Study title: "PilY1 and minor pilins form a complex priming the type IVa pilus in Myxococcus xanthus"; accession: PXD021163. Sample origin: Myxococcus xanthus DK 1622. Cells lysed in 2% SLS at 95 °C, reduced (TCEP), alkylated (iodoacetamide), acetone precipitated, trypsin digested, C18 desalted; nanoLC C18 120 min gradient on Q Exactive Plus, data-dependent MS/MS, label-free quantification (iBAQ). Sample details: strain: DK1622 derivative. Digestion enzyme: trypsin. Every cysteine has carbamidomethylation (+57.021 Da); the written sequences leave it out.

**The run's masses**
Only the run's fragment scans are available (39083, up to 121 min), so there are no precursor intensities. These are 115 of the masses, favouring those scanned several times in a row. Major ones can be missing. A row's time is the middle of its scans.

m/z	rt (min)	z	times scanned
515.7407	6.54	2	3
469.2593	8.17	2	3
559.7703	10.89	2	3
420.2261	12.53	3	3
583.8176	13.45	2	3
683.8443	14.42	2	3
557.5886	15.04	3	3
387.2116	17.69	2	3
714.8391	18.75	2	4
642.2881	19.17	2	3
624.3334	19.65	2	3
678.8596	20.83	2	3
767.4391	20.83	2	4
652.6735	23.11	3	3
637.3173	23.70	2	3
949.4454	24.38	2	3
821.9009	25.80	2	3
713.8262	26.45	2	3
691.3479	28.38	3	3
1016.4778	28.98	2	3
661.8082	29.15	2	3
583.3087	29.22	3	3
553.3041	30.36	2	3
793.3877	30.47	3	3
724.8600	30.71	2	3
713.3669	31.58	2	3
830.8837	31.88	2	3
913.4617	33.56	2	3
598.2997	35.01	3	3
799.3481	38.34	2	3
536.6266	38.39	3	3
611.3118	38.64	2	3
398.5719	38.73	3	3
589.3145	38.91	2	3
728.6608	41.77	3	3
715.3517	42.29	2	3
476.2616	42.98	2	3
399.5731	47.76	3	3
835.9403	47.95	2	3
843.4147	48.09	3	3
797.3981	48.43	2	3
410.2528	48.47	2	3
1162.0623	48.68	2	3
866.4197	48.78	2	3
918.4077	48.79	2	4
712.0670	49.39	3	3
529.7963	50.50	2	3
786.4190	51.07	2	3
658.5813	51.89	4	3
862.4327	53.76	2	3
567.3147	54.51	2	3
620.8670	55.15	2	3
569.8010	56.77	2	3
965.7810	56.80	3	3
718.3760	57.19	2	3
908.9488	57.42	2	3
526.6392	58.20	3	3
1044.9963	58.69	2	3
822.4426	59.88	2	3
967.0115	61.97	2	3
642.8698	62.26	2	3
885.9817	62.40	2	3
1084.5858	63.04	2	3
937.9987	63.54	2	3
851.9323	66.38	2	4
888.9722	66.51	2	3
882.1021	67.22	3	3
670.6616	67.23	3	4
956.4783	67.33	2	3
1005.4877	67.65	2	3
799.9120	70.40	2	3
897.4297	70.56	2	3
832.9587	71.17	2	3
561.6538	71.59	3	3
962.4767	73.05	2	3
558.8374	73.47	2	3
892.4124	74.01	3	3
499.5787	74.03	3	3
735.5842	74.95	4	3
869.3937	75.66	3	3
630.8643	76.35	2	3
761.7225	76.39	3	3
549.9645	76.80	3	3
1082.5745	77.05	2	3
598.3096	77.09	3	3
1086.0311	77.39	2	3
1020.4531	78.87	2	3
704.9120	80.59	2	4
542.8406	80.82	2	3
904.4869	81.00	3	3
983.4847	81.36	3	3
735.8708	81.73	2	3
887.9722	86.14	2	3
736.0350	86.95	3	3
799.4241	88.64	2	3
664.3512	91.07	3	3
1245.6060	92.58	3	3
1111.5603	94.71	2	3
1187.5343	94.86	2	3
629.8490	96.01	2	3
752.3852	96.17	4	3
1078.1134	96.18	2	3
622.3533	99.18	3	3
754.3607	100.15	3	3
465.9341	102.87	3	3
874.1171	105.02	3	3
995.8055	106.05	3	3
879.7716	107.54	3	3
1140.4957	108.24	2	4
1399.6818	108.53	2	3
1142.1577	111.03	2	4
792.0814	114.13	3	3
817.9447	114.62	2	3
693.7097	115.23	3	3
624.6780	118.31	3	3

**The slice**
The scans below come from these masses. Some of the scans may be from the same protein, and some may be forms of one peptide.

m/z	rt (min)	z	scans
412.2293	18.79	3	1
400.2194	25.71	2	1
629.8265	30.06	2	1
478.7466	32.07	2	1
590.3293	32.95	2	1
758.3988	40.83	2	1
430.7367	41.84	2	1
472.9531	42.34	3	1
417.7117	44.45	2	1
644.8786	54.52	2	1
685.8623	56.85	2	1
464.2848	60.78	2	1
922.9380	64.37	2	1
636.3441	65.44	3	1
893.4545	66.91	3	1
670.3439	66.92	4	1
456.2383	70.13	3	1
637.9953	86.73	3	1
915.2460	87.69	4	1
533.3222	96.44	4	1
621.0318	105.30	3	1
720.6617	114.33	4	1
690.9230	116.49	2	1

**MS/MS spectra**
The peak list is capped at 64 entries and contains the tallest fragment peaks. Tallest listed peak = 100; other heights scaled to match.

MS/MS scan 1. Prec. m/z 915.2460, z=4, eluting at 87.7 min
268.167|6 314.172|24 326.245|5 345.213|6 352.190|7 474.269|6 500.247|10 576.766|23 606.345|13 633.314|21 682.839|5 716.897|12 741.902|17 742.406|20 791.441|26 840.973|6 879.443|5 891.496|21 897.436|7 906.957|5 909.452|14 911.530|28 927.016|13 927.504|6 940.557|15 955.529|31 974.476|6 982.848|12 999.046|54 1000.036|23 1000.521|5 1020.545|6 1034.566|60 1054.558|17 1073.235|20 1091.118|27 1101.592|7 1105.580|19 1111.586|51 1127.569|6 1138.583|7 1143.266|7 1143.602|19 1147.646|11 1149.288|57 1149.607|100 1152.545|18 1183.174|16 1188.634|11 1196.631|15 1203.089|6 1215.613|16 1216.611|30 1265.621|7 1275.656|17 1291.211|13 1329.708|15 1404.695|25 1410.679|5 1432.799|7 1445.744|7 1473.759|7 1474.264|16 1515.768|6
Sequence: VIIDGTLGGGGHSEALLASGATVVGVDRDPVALAAATAR (very high, 99%)
From: Ribosomal RNA small subunit methyltransferase H (rsmH, Q1D0S2)
Marked peaks: [(940.557, "y10"), (606.345, "y12++ +RD"), (741.902, "y15++ +GVD"), (791.441, "y16++ +V"), (840.973, "y17++ +V"), (891.496, "y18++ +T"), (927.016, "y19++ +A"), (955.529, "y20++ +G"), (999.046, "y21++ +S"), (1034.566, "y22++ +A"), (1091.118, "y23++ +L"), (1147.646, "y24++ +L"), (1183.174, "y25++ +A"), (1291.211, "y27++ +SE"), (1473.759, "y32++"), (982.848, "y32+++"), (1020.545, "y33+++ +L"), (1073.235, "y35+++ +GT"), (1111.586, "y36+++ +D"), (1149.288, "y37+++ +I"), (326.245, "b3 +VII"), (682.839, "b15++"), (268.167, "PVA internal"), (742.406, "y15++ isotope"), (1474.264, "y32++ isotope")]
Probable co-eluting peptide: ELAIESSDTNLLAAIDR [z=2] - b3 314.172, y4 474.269, y10 1101.592, y12 1275.656, y13 1404.695

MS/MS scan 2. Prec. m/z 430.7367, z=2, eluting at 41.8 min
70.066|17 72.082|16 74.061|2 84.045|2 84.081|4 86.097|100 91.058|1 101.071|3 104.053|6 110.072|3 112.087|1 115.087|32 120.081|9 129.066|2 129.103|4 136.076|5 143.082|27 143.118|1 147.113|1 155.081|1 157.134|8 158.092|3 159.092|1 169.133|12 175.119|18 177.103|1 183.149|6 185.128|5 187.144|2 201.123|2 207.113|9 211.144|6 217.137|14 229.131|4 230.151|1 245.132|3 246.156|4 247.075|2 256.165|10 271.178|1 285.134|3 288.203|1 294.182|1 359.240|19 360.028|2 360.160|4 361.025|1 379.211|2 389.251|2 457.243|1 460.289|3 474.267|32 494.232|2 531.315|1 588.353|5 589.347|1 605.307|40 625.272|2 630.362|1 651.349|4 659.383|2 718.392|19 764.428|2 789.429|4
Sequence: AALMDIAR (very high, 99%)
From: Uncharacterized protein (MXAN_0144, Q1DFZ6)
Marked peaks: [(175.119, "y1 +R"), (246.156, "y2 +A"), (359.240, "y3 +I"), (474.267, "y4 +D"), (605.307, "y5 +M"), (718.392, "y6 +L"), (789.429, "y7 +A"), (143.082, "b2 +AA"), (256.165, "b3 +L"), (158.092, "y1-NH3"), (229.131, "y2-NH3"), (457.243, "y4-NH3"), (115.087, "a2"), (157.134, "AL-CO internal"), (185.128, "AL internal"), (217.137, "LM-CO internal"), (245.132, "LM internal"), (247.075, "MD internal"), (360.160, "LMD internal"), (86.097, "L/I immonium"), (104.053, "M immonium"), (112.087, "R-NH3 immonium")]

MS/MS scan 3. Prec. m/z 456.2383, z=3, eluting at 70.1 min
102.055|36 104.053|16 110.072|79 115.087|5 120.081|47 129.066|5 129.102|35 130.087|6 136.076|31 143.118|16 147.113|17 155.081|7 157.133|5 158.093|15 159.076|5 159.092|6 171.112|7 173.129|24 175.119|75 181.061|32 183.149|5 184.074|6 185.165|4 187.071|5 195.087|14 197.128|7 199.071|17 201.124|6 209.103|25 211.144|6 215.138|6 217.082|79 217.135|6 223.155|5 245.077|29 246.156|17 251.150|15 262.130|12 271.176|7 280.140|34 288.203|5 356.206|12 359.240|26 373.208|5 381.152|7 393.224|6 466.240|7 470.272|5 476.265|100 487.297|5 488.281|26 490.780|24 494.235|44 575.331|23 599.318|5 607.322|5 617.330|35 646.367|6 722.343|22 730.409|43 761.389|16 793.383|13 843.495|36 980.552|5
Sequence: DEAAHLLEEIAR (very high, 99%)
From: ATPase, AAA family (MXAN_3361, Q1D715)
Marked peaks: [(175.119, "y1 +R"), (246.156, "y2 +A"), (359.240, "y3 +I"), (488.281, "y4 +E"), (617.330, "y5 +E"), (730.409, "y6 +L"), (843.495, "y7 +L"), (980.552, "y8 +H"), (490.780, "y8++"), (245.077, "b2 +DE"), (158.093, "y1-NH3"), (470.272, "y4-H2O"), (599.318, "y5-H2O"), (217.082, "a2"), (280.140, "AAH internal"), (393.224, "AAHL internal"), (102.055, "E immonium"), (110.072, "H immonium")]
Probable co-eluting peptide: GHADLIDAVGMLR [z=3] - b2 195.087, y2 288.203, b4 381.152, y4 476.265, b5 494.235, y5 575.331, b6 607.322, y6 646.367, b7 722.343, b8 793.383

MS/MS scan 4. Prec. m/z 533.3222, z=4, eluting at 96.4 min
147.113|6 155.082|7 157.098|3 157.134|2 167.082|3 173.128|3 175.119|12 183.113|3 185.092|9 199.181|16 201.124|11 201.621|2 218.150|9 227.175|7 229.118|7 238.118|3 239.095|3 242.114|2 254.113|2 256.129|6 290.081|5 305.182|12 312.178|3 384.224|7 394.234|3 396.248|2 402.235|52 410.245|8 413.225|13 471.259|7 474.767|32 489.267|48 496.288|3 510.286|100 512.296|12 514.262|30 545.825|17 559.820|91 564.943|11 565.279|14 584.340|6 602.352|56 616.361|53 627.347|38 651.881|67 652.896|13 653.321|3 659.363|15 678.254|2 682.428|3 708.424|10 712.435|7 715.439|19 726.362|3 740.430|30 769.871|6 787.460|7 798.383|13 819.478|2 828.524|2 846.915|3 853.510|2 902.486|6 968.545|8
Sequence: LRELGLHEAVLALLLSPSAK (very high, 99%)
From: Uncharacterized protein (MXAN_0144, Q1DFZ6)
Marked peaks: [(147.113, "y1 +K"), (218.150, "y2 +A"), (305.182, "y3 +S"), (402.235, "y4 +P"), (201.621, "y4++"), (489.267, "y5 +S"), (602.352, "y6 +L"), (715.439, "y7 +L"), (828.524, "y8 +L"), (682.428, "b6"), (819.478, "b7 +H"), (410.245, "b7++"), (474.767, "b8++ +E"), (510.286, "b9++ +A"), (559.820, "b10++ +V"), (616.361, "b11++ +L"), (651.881, "b12++ +A"), (708.424, "b13++ +L"), (201.124, "y2-NH3"), (384.224, "y4-H2O"), (471.259, "y5-H2O"), (584.340, "y6-H2O"), (157.098, "SP-CO internal"), (167.082, "SP-H2O internal"), (185.092, "SP internal"), (199.181, "LL-CO internal"), (227.175, "LL internal"), (238.118, "PSA-H2O internal"), (256.129, "PSA internal")]

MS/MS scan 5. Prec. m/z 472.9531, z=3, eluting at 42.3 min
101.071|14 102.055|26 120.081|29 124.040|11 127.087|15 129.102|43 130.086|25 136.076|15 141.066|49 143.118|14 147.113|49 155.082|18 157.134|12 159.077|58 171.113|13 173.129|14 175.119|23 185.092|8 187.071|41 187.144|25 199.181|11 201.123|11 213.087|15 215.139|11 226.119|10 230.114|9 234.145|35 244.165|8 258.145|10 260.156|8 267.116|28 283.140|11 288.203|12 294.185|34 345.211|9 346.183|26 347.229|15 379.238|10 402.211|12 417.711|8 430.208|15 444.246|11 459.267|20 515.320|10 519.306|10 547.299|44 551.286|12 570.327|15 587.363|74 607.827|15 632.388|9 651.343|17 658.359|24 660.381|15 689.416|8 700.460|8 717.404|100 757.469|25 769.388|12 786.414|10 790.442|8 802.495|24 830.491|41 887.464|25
Sequence: YRGVALGLLGNRK (high, 90%)
From: Uncharacterized protein (MXAN_0144, Q1DFZ6)
Marked peaks: [(147.113, "y1 +K"), (587.363, "y5"), (294.185, "y5++"), (757.469, "y7 +GL"), (379.238, "y7++"), (547.299, "b5"), (660.381, "b6 +L"), (717.404, "b7 +G"), (830.491, "b8 +L"), (129.102, "y1-H2O"), (130.086, "y1-NH3"), (519.306, "a5"), (632.388, "a6"), (802.495, "a8"), (136.076, "Y immonium")]

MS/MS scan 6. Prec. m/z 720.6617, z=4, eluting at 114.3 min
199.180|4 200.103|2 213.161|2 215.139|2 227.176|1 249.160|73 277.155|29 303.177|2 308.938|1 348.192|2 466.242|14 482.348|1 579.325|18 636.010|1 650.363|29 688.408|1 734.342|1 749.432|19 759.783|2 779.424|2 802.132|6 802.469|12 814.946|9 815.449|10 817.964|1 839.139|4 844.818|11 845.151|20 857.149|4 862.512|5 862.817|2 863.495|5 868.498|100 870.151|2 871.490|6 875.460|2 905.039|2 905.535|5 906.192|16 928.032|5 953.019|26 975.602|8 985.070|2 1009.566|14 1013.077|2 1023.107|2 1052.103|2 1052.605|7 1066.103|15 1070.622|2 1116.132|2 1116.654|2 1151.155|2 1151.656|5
Sequence: YLAQQDVPRPPRLALADLLVALYQR (very high, 99%)
From: Uncharacterized protein (MXAN_0144, Q1DFZ6)
Marked peaks: [(303.177, "y2 +QR"), (466.242, "y3 +Y"), (579.325, "y4 +L"), (650.363, "y5 +A"), (749.432, "y6 +V"), (862.512, "y7 +L"), (975.602, "y8 +L"), (905.039, "y16++"), (802.132, "y21+++"), (844.818, "y22+++ +Q"), (868.498, "y23+++ +A"), (906.192, "y24+++ +L"), (277.155, "b2 +YL"), (348.192, "b3 +A"), (953.019, "b17++"), (1009.566, "b18++ +L"), (1066.103, "b19++ +L"), (1151.155, "b21++ +VA"), (1023.107, "y18-NH3++"), (249.160, "a2"), (199.180, "LL-CO internal"), (200.103, "AQ internal"), (213.161, "LV internal"), (227.176, "LL internal"), (802.469, "y21+++ isotope"), (845.151, "y22+++ isotope")]

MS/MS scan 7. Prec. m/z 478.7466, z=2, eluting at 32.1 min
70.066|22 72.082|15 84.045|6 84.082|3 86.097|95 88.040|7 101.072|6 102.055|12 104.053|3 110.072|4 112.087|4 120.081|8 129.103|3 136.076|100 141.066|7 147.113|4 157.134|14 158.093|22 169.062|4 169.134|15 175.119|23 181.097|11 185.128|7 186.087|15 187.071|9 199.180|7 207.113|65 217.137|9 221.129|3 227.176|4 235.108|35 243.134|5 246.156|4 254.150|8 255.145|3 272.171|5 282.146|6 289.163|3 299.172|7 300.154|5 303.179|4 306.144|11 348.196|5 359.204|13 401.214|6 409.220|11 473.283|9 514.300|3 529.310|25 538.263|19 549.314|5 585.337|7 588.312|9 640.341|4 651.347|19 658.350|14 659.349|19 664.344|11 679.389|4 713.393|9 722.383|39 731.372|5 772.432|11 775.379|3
Sequence: AYAIEYAR (very high, 99%)
From: Uncharacterized protein (MXAN_0144, Q1DFZ6)
Marked peaks: [(175.119, "y1 +R"), (246.156, "y2 +A"), (409.220, "y3 +Y"), (538.263, "y4 +E"), (651.347, "y5 +I"), (722.383, "y6 +A"), (235.108, "b2 +AY"), (306.144, "b3 +A"), (158.093, "y1-NH3"), (401.214, "b4-H2O"), (207.113, "a2"), (157.134, "AI-CO internal"), (185.128, "AI internal"), (243.134, "IE internal"), (84.045, "E-H2O immonium"), (86.097, "L/I immonium"), (102.055, "E immonium"), (112.087, "R-NH3 immonium"), (136.076, "Y immonium")]

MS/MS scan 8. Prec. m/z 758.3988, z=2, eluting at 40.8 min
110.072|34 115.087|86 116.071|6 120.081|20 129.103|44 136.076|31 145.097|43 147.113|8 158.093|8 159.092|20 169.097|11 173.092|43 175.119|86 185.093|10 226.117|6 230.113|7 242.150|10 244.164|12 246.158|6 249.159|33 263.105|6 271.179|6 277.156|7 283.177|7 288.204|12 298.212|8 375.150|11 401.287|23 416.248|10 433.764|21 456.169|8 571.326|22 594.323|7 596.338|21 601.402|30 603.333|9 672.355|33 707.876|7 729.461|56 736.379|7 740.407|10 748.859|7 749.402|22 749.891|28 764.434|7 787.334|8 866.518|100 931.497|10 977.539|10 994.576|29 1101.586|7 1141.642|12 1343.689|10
Sequence: TASDFQHQTVLLR (very high, 99%)
From: Ribosomal RNA small subunit methyltransferase H (rsmH, Q1D0S2)
Marked peaks: [(175.119, "y1 +R"), (288.204, "y2 +L"), (401.287, "y3 +L"), (601.402, "y5 +TV"), (729.461, "y6 +Q"), (866.518, "y7 +H"), (433.764, "y7++"), (994.576, "y8 +Q"), (1141.642, "y9 +F"), (571.326, "y9++"), (672.355, "y11++ +SD"), (707.876, "y12++ +A"), (173.092, "b2 +TA"), (375.150, "b4 +SD"), (787.334, "b7 +FQH"), (158.093, "y1-NH3"), (271.179, "y2-NH3"), (145.097, "a2"), (749.402, "p-H2O++"), (749.891, "p-NH3++"), (230.113, "QT internal"), (110.072, "H immonium"), (120.081, "F immonium")]

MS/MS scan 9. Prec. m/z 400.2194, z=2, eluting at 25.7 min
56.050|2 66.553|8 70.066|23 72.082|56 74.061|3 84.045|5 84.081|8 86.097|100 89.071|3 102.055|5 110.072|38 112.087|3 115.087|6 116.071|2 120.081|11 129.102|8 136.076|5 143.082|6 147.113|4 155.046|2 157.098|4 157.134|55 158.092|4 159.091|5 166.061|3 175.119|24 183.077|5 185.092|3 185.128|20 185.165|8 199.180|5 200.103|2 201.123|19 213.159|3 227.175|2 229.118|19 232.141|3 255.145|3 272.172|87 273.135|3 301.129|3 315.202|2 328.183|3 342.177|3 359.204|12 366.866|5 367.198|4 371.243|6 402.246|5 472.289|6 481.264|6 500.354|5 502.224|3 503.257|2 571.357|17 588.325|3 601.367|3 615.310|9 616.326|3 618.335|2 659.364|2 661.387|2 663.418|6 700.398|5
Sequence: ALLDDPR (high, 90%)
From: Uncharacterized protein (MXAN_0144, Q1DFZ6)
Marked peaks: [(175.119, "y1 +R"), (272.172, "y2 +P"), (502.224, "y4 +DD"), (615.310, "y5 +L"), (185.128, "b2 +AL"), (158.092, "y1-NH3"), (255.145, "y2-NH3"), (157.134, "a2"), (199.180, "LL-CO internal"), (227.175, "LL internal"), (70.066, "P immonium"), (86.097, "L/I immonium"), (112.087, "R-NH3 immonium")]
Probable co-eluting peptide: VEVLPSR [z=2] - b2 229.118, y3 359.204, y4 472.289, y5 571.357, y6 700.398

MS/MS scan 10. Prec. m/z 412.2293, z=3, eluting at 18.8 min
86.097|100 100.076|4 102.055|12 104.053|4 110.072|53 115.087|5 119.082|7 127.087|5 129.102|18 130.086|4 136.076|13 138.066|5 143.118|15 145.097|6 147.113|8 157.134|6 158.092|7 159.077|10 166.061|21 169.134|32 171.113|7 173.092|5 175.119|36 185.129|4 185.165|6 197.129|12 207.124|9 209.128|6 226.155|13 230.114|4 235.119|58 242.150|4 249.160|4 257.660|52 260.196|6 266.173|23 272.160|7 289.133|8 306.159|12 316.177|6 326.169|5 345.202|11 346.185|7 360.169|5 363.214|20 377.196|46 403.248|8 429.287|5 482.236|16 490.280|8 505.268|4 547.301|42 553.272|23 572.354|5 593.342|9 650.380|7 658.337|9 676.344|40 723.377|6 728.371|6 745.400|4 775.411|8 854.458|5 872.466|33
Sequence: KPHPVEGLAMR (very high, 99%)
From: Uncharacterized protein (MXAN_0144, Q1DFZ6)
Marked peaks: [(175.119, "y1 +R"), (306.159, "y2 +M"), (377.196, "y3 +A"), (490.280, "y4 +L"), (547.301, "y5 +G"), (676.344, "y6 +E"), (775.411, "y7 +V"), (872.466, "y8 +P"), (505.268, "y9++ +H"), (226.155, "b2 +KP"), (363.214, "b3 +H"), (745.400, "b7"), (158.092, "y1-NH3"), (289.133, "y2-NH3"), (360.169, "y3-NH3"), (658.337, "y6-H2O"), (854.458, "y8-H2O"), (209.128, "b2-NH3"), (345.202, "b3-H2O"), (346.185, "b3-NH3"), (728.371, "b7-NH3"), (143.118, "GL-CO internal"), (157.134, "LA-CO internal"), (169.134, "PV-CO internal"), (171.113, "GL internal"), (185.129, "LA internal"), (197.129, "PV internal"), (207.124, "PH-CO internal"), (235.119, "PH internal"), (242.150, "GLA internal"), (326.169, "PVE internal"), (86.097, "L/I immonium"), (102.055, "E immonium"), (104.053, "M immonium"), (110.072, "H immonium")]
Probable co-eluting peptide: TGLAGYSR [z=2] - b2 159.077, b3 272.160, y4 482.236, y5 553.272, y7 723.377

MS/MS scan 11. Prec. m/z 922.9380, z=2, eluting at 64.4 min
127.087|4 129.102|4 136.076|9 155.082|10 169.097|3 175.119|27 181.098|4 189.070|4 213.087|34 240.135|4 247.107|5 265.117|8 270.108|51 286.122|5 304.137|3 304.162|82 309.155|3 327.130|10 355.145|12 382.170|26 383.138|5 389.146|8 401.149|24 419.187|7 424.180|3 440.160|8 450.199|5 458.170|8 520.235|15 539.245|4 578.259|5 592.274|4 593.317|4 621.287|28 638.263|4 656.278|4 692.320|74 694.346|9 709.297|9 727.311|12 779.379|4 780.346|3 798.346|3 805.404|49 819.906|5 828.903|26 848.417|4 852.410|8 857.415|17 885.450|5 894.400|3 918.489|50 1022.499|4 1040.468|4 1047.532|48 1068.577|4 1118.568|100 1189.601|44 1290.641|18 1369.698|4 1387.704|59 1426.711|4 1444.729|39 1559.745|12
Sequence: MGPDGPTAAELIATTDER (very high, 99%)
From: Ribosomal RNA small subunit methyltransferase H (rsmH, Q1D0S2)
Marked peaks: [(175.119, "y1 +R"), (304.162, "y2 +E"), (419.187, "y3 +D"), (520.235, "y4 +T"), (621.287, "y5 +T"), (692.320, "y6 +A"), (805.404, "y7 +I"), (918.489, "y8 +L"), (1047.532, "y9 +E"), (1118.568, "y10 +A"), (1189.601, "y11 +A"), (1290.641, "y12 +T"), (1387.704, "y13 +P"), (694.346, "y13++"), (1444.729, "y14 +G"), (1559.745, "y15 +D"), (828.903, "y16++ +P"), (857.415, "y17++ +G"), (189.070, "b2 +MG"), (286.122, "b3 +P"), (401.149, "b4 +D"), (458.170, "b5 +G"), (656.278, "b7 +PT"), (727.311, "b8 +A"), (798.346, "b9 +A"), (1040.468, "b11 +EL"), (1369.698, "y13-H2O"), (819.906, "y16-H2O++"), (848.417, "y17-H2O++"), (383.138, "b4-H2O"), (440.160, "b5-H2O"), (638.263, "b7-H2O"), (709.297, "b8-H2O"), (127.087, "GP-CO internal"), (155.082, "GP internal"), (213.087, "PD internal"), (270.108, "GPD internal"), (327.130, "GPDG internal"), (539.245, "PDGPTA internal")]

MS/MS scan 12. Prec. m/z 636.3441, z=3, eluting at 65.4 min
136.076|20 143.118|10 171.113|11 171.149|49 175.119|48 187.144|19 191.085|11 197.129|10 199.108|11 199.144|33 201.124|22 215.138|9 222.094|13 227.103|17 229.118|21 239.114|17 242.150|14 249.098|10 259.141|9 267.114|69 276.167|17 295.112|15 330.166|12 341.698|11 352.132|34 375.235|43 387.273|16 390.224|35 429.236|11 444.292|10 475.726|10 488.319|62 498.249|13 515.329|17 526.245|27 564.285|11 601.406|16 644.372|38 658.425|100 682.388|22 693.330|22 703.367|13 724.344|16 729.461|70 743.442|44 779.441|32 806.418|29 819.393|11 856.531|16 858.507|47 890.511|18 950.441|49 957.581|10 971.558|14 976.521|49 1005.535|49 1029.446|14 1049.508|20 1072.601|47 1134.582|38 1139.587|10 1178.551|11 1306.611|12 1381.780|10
Sequence: MSLGHPTPEVEAGLLVTR (high, 90%)
From: ATPase, AAA family (MXAN_3361, Q1D715)
Marked peaks: [(175.119, "y1 +R"), (276.167, "y2 +T"), (375.235, "y3 +V"), (488.319, "y4 +L"), (601.406, "y5 +L"), (658.425, "y6 +G"), (729.461, "y7 +A"), (858.507, "y8 +E"), (957.581, "y9 +V"), (1381.780, "y13"), (526.245, "b5"), (724.344, "b7 +PT"), (950.441, "b9 +PE"), (475.726, "b9++"), (1049.508, "b10 +V"), (1178.551, "b11 +E"), (1306.611, "b13 +AG"), (259.141, "y2-NH3"), (682.388, "y13-H2O++"), (191.085, "a2"), (498.249, "a5"), (242.150, "AGL internal")]

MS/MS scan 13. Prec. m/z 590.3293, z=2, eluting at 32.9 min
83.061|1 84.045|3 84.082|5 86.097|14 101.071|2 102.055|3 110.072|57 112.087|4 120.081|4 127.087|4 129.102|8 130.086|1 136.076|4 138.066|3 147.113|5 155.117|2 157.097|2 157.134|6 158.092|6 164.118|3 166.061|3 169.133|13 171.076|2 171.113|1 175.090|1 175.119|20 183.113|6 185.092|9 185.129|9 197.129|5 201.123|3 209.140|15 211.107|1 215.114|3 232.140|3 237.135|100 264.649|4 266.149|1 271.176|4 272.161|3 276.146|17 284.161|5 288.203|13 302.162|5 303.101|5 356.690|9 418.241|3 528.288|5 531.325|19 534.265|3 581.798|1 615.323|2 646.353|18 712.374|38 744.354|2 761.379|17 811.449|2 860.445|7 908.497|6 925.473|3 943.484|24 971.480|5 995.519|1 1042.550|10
Sequence: ALSPVPSPANAR (very high, 99%)
From: ATPase, AAA family (MXAN_3361, Q1D715)
Marked peaks: [(175.119, "y1 +R"), (528.288, "y5"), (615.323, "y6 +S"), (712.374, "y7 +P"), (356.690, "y7++"), (811.449, "y8 +V"), (908.497, "y9 +P"), (995.519, "y10 +S"), (185.129, "b2 +AL"), (272.161, "b3 +S"), (158.092, "y1-NH3"), (157.134, "a2"), (266.149, "SPV-H2O internal"), (284.161, "SPV internal"), (86.097, "L/I immonium"), (112.087, "R-NH3 immonium")]

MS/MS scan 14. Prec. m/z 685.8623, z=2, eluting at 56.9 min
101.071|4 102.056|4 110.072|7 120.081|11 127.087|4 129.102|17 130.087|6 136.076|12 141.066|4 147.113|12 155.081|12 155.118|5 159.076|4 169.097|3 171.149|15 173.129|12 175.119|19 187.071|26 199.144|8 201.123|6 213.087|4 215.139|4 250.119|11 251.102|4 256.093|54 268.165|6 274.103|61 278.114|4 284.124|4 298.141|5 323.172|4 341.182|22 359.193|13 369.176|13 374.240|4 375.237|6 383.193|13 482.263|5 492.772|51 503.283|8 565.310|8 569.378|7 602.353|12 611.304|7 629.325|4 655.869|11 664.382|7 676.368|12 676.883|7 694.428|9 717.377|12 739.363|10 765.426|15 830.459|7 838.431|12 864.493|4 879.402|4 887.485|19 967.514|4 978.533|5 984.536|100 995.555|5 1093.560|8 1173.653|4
Sequence: ADSLPGLDVEQVK (very high, 99%)
From: Uncharacterized protein (MXAN_0144, Q1DFZ6)
Marked peaks: [(147.113, "y1 +K"), (374.240, "y3 +QV"), (503.283, "y4 +E"), (602.353, "y5 +V"), (717.377, "y6 +D"), (359.193, "y6++"), (830.459, "y7 +L"), (887.485, "y8 +G"), (984.536, "y9 +P"), (492.772, "y9++"), (187.071, "b2 +AD"), (274.103, "b3 +S"), (129.102, "y1-H2O"), (130.087, "y1-NH3"), (967.514, "y9-NH3"), (256.093, "b3-H2O"), (369.176, "b4-H2O"), (159.076, "a2"), (127.087, "PG-CO internal"), (155.081, "PG internal"), (173.129, "SL-CO internal"), (201.123, "SL internal"), (268.165, "LPG internal"), (383.193, "PGLD internal"), (482.263, "PGLDV internal"), (611.304, "PGLDVE internal"), (101.071, "Q immonium"), (102.056, "E immonium")]

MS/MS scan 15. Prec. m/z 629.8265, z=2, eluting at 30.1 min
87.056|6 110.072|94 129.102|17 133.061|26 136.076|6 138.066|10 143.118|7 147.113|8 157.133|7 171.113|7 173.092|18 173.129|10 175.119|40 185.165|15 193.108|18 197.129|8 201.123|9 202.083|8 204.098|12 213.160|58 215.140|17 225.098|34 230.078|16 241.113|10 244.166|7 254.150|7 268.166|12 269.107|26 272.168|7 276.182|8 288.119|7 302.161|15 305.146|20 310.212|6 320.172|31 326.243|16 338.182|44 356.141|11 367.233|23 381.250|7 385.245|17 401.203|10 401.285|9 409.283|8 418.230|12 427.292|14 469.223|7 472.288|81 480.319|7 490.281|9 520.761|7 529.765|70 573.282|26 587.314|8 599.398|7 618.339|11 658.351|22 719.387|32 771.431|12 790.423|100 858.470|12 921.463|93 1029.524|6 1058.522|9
Sequence: ISHMATQALMR (very high, 99%)
From: Uncharacterized protein (MXAN_0144, Q1DFZ6)
Marked peaks: [(175.119, "y1 +R"), (490.281, "y4 +ALM"), (618.339, "y5 +Q"), (719.387, "y6 +T"), (790.423, "y7 +A"), (921.463, "y8 +M"), (1058.522, "y9 +H"), (529.765, "y9++"), (573.282, "y10++ +S"), (201.123, "b2 +IS"), (338.182, "b3 +H"), (469.223, "b4 +M"), (520.761, "y9-H2O++"), (320.172, "b3-H2O"), (173.129, "a2"), (173.092, "AT internal"), (225.098, "SH internal"), (241.113, "HM-CO internal"), (269.107, "HM internal"), (356.141, "SHM internal"), (110.072, "H immonium")]

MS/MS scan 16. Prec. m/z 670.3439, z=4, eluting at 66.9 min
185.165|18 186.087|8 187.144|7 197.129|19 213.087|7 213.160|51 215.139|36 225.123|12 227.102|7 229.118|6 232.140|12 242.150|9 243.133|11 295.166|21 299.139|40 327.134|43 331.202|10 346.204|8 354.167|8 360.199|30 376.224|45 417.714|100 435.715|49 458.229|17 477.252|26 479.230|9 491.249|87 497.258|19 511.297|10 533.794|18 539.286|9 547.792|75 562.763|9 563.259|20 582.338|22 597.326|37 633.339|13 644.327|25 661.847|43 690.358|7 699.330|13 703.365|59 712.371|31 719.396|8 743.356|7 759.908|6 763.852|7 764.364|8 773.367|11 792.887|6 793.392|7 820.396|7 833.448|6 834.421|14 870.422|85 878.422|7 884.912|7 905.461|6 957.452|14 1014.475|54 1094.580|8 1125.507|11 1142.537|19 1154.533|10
Sequence: RPLGSAHDFLVETLQGSPEFHQGR (very high, 99%)
From: Uncharacterized protein (MXAN_0144, Q1DFZ6)
Marked peaks: [(232.140, "y2 +GR"), (360.199, "y3 +Q"), (497.258, "y4 +H"), (644.327, "y5 +F"), (773.367, "y6 +E"), (870.422, "y7 +P"), (435.715, "y7++"), (957.452, "y8 +S"), (479.230, "y8++"), (1014.475, "y9 +G"), (1142.537, "y10 +Q"), (743.356, "y13++ +ETL"), (792.887, "y14++ +V"), (511.297, "b5"), (582.338, "b6 +A"), (719.396, "b7 +H"), (834.421, "b8 +D"), (417.714, "b8++"), (491.249, "b9++ +F"), (1094.580, "b10 +L"), (547.792, "b10++"), (597.326, "b11++ +V"), (661.847, "b12++ +E"), (712.371, "b13++ +T"), (1125.507, "y10-NH3"), (562.763, "y10-H2O++"), (563.259, "y10-NH3++"), (703.365, "b13-H2O++"), (759.908, "b14-H2O++"), (185.165, "LV-CO internal"), (186.087, "QG internal"), (187.144, "TL-CO internal"), (197.129, "TL-H2O internal"), (213.160, "LV internal"), (215.139, "TL internal"), (227.102, "PE internal"), (229.118, "VE internal"), (242.150, "LQ internal"), (793.392, "y14++ isotope")]

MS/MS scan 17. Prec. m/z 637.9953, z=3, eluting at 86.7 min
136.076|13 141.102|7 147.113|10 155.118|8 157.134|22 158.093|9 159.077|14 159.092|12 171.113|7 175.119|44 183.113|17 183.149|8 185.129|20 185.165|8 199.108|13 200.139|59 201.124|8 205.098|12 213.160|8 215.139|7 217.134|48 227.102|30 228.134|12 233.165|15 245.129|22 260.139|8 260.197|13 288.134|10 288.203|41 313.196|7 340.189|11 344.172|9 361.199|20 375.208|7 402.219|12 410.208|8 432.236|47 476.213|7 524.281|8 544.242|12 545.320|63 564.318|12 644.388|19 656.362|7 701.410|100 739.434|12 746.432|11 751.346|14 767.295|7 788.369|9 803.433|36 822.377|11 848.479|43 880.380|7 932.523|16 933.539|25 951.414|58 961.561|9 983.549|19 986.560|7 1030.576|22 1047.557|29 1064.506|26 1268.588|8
Sequence: LAEANHDAELFGVLAWR (very high, 99%)
From: Uncharacterized protein (MXAN_0144, Q1DFZ6)
Marked peaks: [(175.119, "y1 +R"), (361.199, "y2 +W"), (432.236, "y3 +A"), (545.320, "y4 +L"), (644.388, "y5 +V"), (701.410, "y6 +G"), (848.479, "y7 +F"), (961.561, "y8 +L"), (185.129, "b2 +LA"), (822.377, "b8"), (951.414, "b9 +E"), (476.213, "b9++"), (1064.506, "b10 +L"), (1268.588, "b12 +FG"), (158.093, "y1-NH3"), (344.172, "y2-NH3"), (157.134, "a2"), (185.165, "VL-CO internal"), (205.098, "FG internal"), (213.160, "VL internal"), (159.092, "W immonium")]

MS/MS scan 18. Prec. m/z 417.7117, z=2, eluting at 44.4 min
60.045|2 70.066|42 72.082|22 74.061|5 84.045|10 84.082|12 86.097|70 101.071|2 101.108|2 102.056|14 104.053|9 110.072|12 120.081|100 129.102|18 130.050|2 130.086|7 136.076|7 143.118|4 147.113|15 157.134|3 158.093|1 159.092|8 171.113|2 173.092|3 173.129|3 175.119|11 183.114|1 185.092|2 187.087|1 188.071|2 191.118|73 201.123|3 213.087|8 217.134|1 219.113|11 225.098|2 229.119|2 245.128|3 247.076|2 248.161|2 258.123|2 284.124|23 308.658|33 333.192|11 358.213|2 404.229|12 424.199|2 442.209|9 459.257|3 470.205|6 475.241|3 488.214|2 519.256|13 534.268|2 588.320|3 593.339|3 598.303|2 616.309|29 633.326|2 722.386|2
Sequence: AFPDAWK (very high, 99%)
From: Uncharacterized protein (MXAN_0144, Q1DFZ6)
Marked peaks: [(147.113, "y1 +K"), (333.192, "y2 +W"), (404.229, "y3 +A"), (519.256, "y4 +D"), (616.309, "y5 +P"), (308.658, "y5++"), (219.113, "b2 +AF"), (129.102, "y1-H2O"), (130.086, "y1-NH3"), (598.303, "y5-H2O"), (191.118, "a2"), (185.092, "PD-CO internal"), (213.087, "PD internal"), (217.134, "FP-CO internal"), (245.128, "FP internal"), (258.123, "AW internal"), (284.124, "PDA internal"), (470.205, "PDAW internal"), (70.066, "P immonium"), (84.082, "K-NH3 immonium"), (101.108, "K immonium"), (120.081, "F immonium"), (159.092, "W immonium")]

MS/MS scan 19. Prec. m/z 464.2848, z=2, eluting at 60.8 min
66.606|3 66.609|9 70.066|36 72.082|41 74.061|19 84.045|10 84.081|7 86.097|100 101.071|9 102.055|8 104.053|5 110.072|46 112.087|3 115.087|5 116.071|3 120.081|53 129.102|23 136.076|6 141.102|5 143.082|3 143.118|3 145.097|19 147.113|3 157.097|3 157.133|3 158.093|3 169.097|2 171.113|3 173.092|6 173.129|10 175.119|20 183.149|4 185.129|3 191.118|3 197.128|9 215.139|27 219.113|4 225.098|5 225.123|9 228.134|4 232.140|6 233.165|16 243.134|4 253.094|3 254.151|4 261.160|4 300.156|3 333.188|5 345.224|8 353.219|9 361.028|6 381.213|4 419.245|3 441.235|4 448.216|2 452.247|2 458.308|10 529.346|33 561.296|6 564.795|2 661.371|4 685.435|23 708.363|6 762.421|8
Sequence: ELGVALLGR (very high, 99%)
From: Uncharacterized protein (MXAN_0144, Q1DFZ6)
Marked peaks: [(175.119, "y1 +R"), (232.140, "y2 +G"), (345.224, "y3 +L"), (458.308, "y4 +L"), (529.346, "y5 +A"), (685.435, "y7 +GV"), (243.134, "b2 +EL"), (300.156, "b3 +G"), (158.093, "y1-NH3"), (225.123, "b2-H2O"), (381.213, "b4-H2O"), (452.247, "b5-H2O"), (102.055, "a1"), (215.139, "a2"), (129.102, "GV-CO internal"), (143.118, "LG-CO internal"), (157.097, "GV internal"), (157.133, "AL-CO internal"), (171.113, "LG internal"), (185.129, "AL internal"), (228.134, "GVA internal"), (72.082, "V immonium"), (84.045, "E-H2O immonium"), (86.097, "L/I immonium"), (112.087, "R-NH3 immonium")]

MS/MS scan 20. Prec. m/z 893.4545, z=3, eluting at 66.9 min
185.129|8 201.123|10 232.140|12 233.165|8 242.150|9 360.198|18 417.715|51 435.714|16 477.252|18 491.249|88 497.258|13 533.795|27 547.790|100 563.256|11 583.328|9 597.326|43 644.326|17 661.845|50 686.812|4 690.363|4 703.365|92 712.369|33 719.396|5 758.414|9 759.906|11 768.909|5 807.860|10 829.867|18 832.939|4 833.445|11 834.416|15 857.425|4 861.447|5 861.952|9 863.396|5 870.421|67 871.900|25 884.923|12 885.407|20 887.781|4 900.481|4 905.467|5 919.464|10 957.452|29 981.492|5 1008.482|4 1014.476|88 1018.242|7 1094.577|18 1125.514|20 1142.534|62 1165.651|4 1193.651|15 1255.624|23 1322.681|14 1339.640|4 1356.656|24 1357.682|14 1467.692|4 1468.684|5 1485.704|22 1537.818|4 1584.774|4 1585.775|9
The same neutral mass as scan 16, in a different charge state and at about the same time. Recurring here: scan 16's y3, y4, y5, y7, y7++, y8, y9 and y10.
Sequence: RPLGSAHDFLVETLQGSPEFHQGR (very high, 99%)
From: Uncharacterized protein (MXAN_0144, Q1DFZ6)
Marked peaks: [(232.140, "y2 +GR"), (360.198, "y3 +Q"), (497.258, "y4 +H"), (644.326, "y5 +F"), (870.421, "y7 +PE"), (435.714, "y7++"), (957.452, "y8 +S"), (1014.476, "y9 +G"), (1142.534, "y10 +Q"), (1255.624, "y11 +L"), (1356.656, "y12 +T"), (1485.704, "y13 +E"), (1584.774, "y14 +V"), (719.396, "b7"), (834.416, "b8 +D"), (417.715, "b8++"), (981.492, "b9 +F"), (491.249, "b9++"), (1094.577, "b10 +L"), (547.790, "b10++"), (1193.651, "b11 +V"), (597.326, "b11++"), (1322.681, "b12 +E"), (661.845, "b12++"), (712.369, "b13++ +T"), (768.909, "b14++ +L"), (832.939, "b15++ +Q"), (861.447, "b16++ +G"), (1125.514, "y10-NH3"), (563.256, "y10-NH3++"), (1339.640, "y12-NH3"), (1467.692, "y13-H2O"), (1468.684, "y13-NH3"), (703.365, "b13-H2O++"), (759.906, "b14-H2O++"), (1165.651, "a11"), (887.781, "p-NH3+++"), (242.150, "LQ internal"), (861.952, "b16++ isotope")]

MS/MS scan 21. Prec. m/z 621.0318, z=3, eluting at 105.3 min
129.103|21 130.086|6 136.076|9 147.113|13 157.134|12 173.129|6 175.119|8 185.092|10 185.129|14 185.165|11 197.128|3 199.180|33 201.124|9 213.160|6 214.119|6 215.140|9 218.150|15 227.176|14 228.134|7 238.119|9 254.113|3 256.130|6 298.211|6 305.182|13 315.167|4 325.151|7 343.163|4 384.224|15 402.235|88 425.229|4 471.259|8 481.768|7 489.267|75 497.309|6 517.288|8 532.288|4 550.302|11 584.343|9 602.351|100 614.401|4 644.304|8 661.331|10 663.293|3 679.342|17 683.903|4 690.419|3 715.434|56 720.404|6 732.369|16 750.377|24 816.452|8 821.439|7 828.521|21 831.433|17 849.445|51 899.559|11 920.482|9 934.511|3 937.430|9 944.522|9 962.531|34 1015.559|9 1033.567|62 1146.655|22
Against scan 4, this peptide measures about 269.19 Da lighter. Shared peaks include scan 4's y1, y2, y3, y4, y5, y6, y7 and y8. Shifted by that mass, divided by the ion's charge: scan 4's b7 to 550.302 (b5 here), b10++ to 425.229 (b8++ here), b11++ to 481.768 (b9++ here), b12++ to 517.288 (b10++ here).
Sequence: ELGLHEAVLALLLSPSAK (very high, 99%)
From: Uncharacterized protein (MXAN_0144, Q1DFZ6)
Marked peaks: [(147.113, "y1 +K"), (218.150, "y2 +A"), (305.182, "y3 +S"), (402.235, "y4 +P"), (489.267, "y5 +S"), (602.351, "y6 +L"), (715.434, "y7 +L"), (828.521, "y8 +L"), (899.559, "y9 +A"), (550.302, "b5"), (679.342, "b6 +E"), (750.377, "b7 +A"), (849.445, "b8 +V"), (425.229, "b8++"), (962.531, "b9 +L"), (481.768, "b9++"), (1033.567, "b10 +A"), (517.288, "b10++"), (1146.655, "b11 +L"), (129.103, "y1-H2O"), (130.086, "y1-NH3"), (201.124, "y2-NH3"), (384.224, "y4-H2O"), (471.259, "y5-H2O"), (584.343, "y6-H2O"), (532.288, "b5-H2O"), (661.331, "b6-H2O"), (732.369, "b7-H2O"), (831.433, "b8-H2O"), (944.522, "b9-H2O"), (1015.559, "b10-H2O"), (215.140, "a2"), (157.134, "LA-CO internal"), (185.092, "SP internal"), (185.129, "LA internal"), (185.165, "VL-CO internal"), (199.180, "LL-CO internal"), (213.160, "VL internal"), (227.176, "LL internal"), (238.119, "PSA-H2O internal"), (256.130, "PSA internal"), (298.211, "LAL internal"), (343.163, "SPSA internal")]

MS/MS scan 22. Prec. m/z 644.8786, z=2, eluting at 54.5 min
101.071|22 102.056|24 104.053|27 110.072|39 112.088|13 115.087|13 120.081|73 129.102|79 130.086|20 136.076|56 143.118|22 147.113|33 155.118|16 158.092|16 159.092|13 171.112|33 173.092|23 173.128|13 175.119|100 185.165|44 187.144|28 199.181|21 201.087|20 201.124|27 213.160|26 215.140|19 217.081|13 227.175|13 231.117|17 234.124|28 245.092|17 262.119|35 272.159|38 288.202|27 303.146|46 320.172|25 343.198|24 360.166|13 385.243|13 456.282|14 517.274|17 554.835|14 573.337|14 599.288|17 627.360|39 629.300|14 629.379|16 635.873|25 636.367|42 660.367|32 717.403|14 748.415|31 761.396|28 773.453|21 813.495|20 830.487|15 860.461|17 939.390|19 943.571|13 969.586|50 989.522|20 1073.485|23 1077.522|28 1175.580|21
Compared with scan 5, the neutral mass is about 128.09 Da lighter. Recurring here: scan 5's b7 and b8. Shifted by that mass: scan 5's y7 to 629.379 (y6 here).
Sequence: YRGVALGLLGNR (very high, 99%)
From: Uncharacterized protein (MXAN_0144, Q1DFZ6)
Marked peaks: [(175.119, "y1 +R"), (629.379, "y6"), (813.495, "y8 +AL"), (969.586, "y10 +GV"), (320.172, "b2 +YR"), (717.403, "b7"), (830.487, "b8 +L"), (943.571, "b9 +L"), (158.092, "y1-NH3"), (554.835, "y11-NH3++"), (303.146, "b2-NH3"), (360.166, "b3-NH3"), (635.873, "p-H2O++"), (636.367, "p-NH3++"), (112.088, "R-NH3 immonium"), (136.076, "Y immonium")]

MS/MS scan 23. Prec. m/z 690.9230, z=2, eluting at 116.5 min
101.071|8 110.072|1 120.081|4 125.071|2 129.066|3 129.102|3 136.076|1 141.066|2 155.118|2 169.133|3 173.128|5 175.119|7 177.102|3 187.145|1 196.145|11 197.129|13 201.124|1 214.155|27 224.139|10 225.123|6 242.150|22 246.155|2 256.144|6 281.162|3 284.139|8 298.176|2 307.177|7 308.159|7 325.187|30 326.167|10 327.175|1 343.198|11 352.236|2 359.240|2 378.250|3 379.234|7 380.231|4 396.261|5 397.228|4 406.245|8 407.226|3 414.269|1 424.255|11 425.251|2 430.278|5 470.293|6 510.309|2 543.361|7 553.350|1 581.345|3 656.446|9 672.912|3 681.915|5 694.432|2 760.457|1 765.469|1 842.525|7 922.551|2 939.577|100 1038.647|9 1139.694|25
Sequence: QLTVPWLLALAR (very high, 99%)
From: Uncharacterized protein (MXAN_0144, Q1DFZ6)
Marked peaks: [(175.119, "y1 +R"), (246.155, "y2 +A"), (359.240, "y3 +L"), (430.278, "y4 +A"), (543.361, "y5 +L"), (656.446, "y6 +L"), (842.525, "y7 +W"), (939.577, "y8 +P"), (470.293, "y8++"), (1038.647, "y9 +V"), (1139.694, "y10 +T"), (242.150, "b2 +QL"), (343.198, "b3 +T"), (922.551, "y8-NH3"), (224.139, "b2-H2O"), (225.123, "b2-NH3"), (325.187, "b3-H2O"), (326.167, "b3-NH3"), (424.255, "b4-H2O"), (101.071, "a1"), (214.155, "a2"), (681.915, "p-H2O++"), (169.133, "VP-CO internal"), (173.128, "TV-CO internal"), (197.129, "VP internal"), (201.124, "TV internal"), (256.144, "PW-CO internal"), (284.139, "PW internal"), (298.176, "TVP internal"), (510.309, "PWLL internal"), (581.345, "PWLLA internal"), (694.432, "PWLLAL internal")]

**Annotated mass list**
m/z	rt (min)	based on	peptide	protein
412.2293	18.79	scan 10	KPHPVEGLAMR	Uncharacterized protein (Q1DFZ6)
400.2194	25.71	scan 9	ALLDDPR	Uncharacterized protein (Q1DFZ6)
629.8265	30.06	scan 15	ISHMATQALMR	Uncharacterized protein (Q1DFZ6)
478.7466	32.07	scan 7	AYAIEYAR	Uncharacterized protein (Q1DFZ6)
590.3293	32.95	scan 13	ALSPVPSPANAR	ATPase, AAA family (Q1D715)
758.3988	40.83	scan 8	TASDFQHQTVLLR	rsmH
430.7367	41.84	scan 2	AALMDIAR	Uncharacterized protein (Q1DFZ6)
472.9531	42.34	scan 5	YRGVALGLLGNRK	Uncharacterized protein (Q1DFZ6)
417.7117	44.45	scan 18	AFPDAWK	Uncharacterized protein (Q1DFZ6)
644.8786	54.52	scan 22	YRGVALGLLGNR	Uncharacterized protein (Q1DFZ6)
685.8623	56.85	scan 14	ADSLPGLDVEQVK	Uncharacterized protein (Q1DFZ6)
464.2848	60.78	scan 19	ELGVALLGR	Uncharacterized protein (Q1DFZ6)
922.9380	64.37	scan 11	MGPDGPTAAELIATTDER	rsmH
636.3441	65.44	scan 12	MSLGHPTPEVEAGLLVTR	ATPase, AAA family (Q1D715)
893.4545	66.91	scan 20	RPLGSAHDFLVETLQGSPEFHQGR	Uncharacterized protein (Q1DFZ6)
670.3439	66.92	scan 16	RPLGSAHDFLVETLQGSPEFHQGR	Uncharacterized protein (Q1DFZ6)
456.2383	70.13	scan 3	DEAAHLLEEIAR	ATPase, AAA family (Q1D715)
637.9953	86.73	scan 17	LAEANHDAELFGVLAWR	Uncharacterized protein (Q1DFZ6)
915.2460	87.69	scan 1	VIIDGTLGGGGHSEALLASGATVVGVDRDPVALAAATAR	rsmH
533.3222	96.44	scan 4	LRELGLHEAVLALLLSPSAK	Uncharacterized protein (Q1DFZ6)
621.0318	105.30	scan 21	ELGLHEAVLALLLSPSAK	Uncharacterized protein (Q1DFZ6)
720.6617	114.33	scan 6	YLAQQDVPRPPRLALADLLVALYQR	Uncharacterized protein (Q1DFZ6)
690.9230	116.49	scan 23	QLTVPWLLALAR	Uncharacterized protein (Q1DFZ6)

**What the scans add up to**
- Scans 1, 8 and 11: 3 peptides of Ribosomal RNA small subunit methyltransferase H (rsmH, Q1D0S2). These scans cover residues 2-14, 27-65 and 125-142 of its 304 residues.
- Scans 2, 4, 5, 6, 7, 9, 10, 14, 15, 16, 17, 18, 19, 20, 21, 22 and 23: 16 peptides of Uncharacterized protein (MXAN_0144, Q1DFZ6). These scans cover residues 81-105, 112-119, 137-153, 246-252, 300-343, 346-353, 390-398, 461-467, 471-481, 505-528, 536-548 and 554-565 of its 910 residues.
- Scans 3, 12 and 13: 3 peptides of ATPase, AAA family (MXAN_3361, Q1D715). These scans cover residues 7-18, 183-200 and 309-320 of its 326 residues.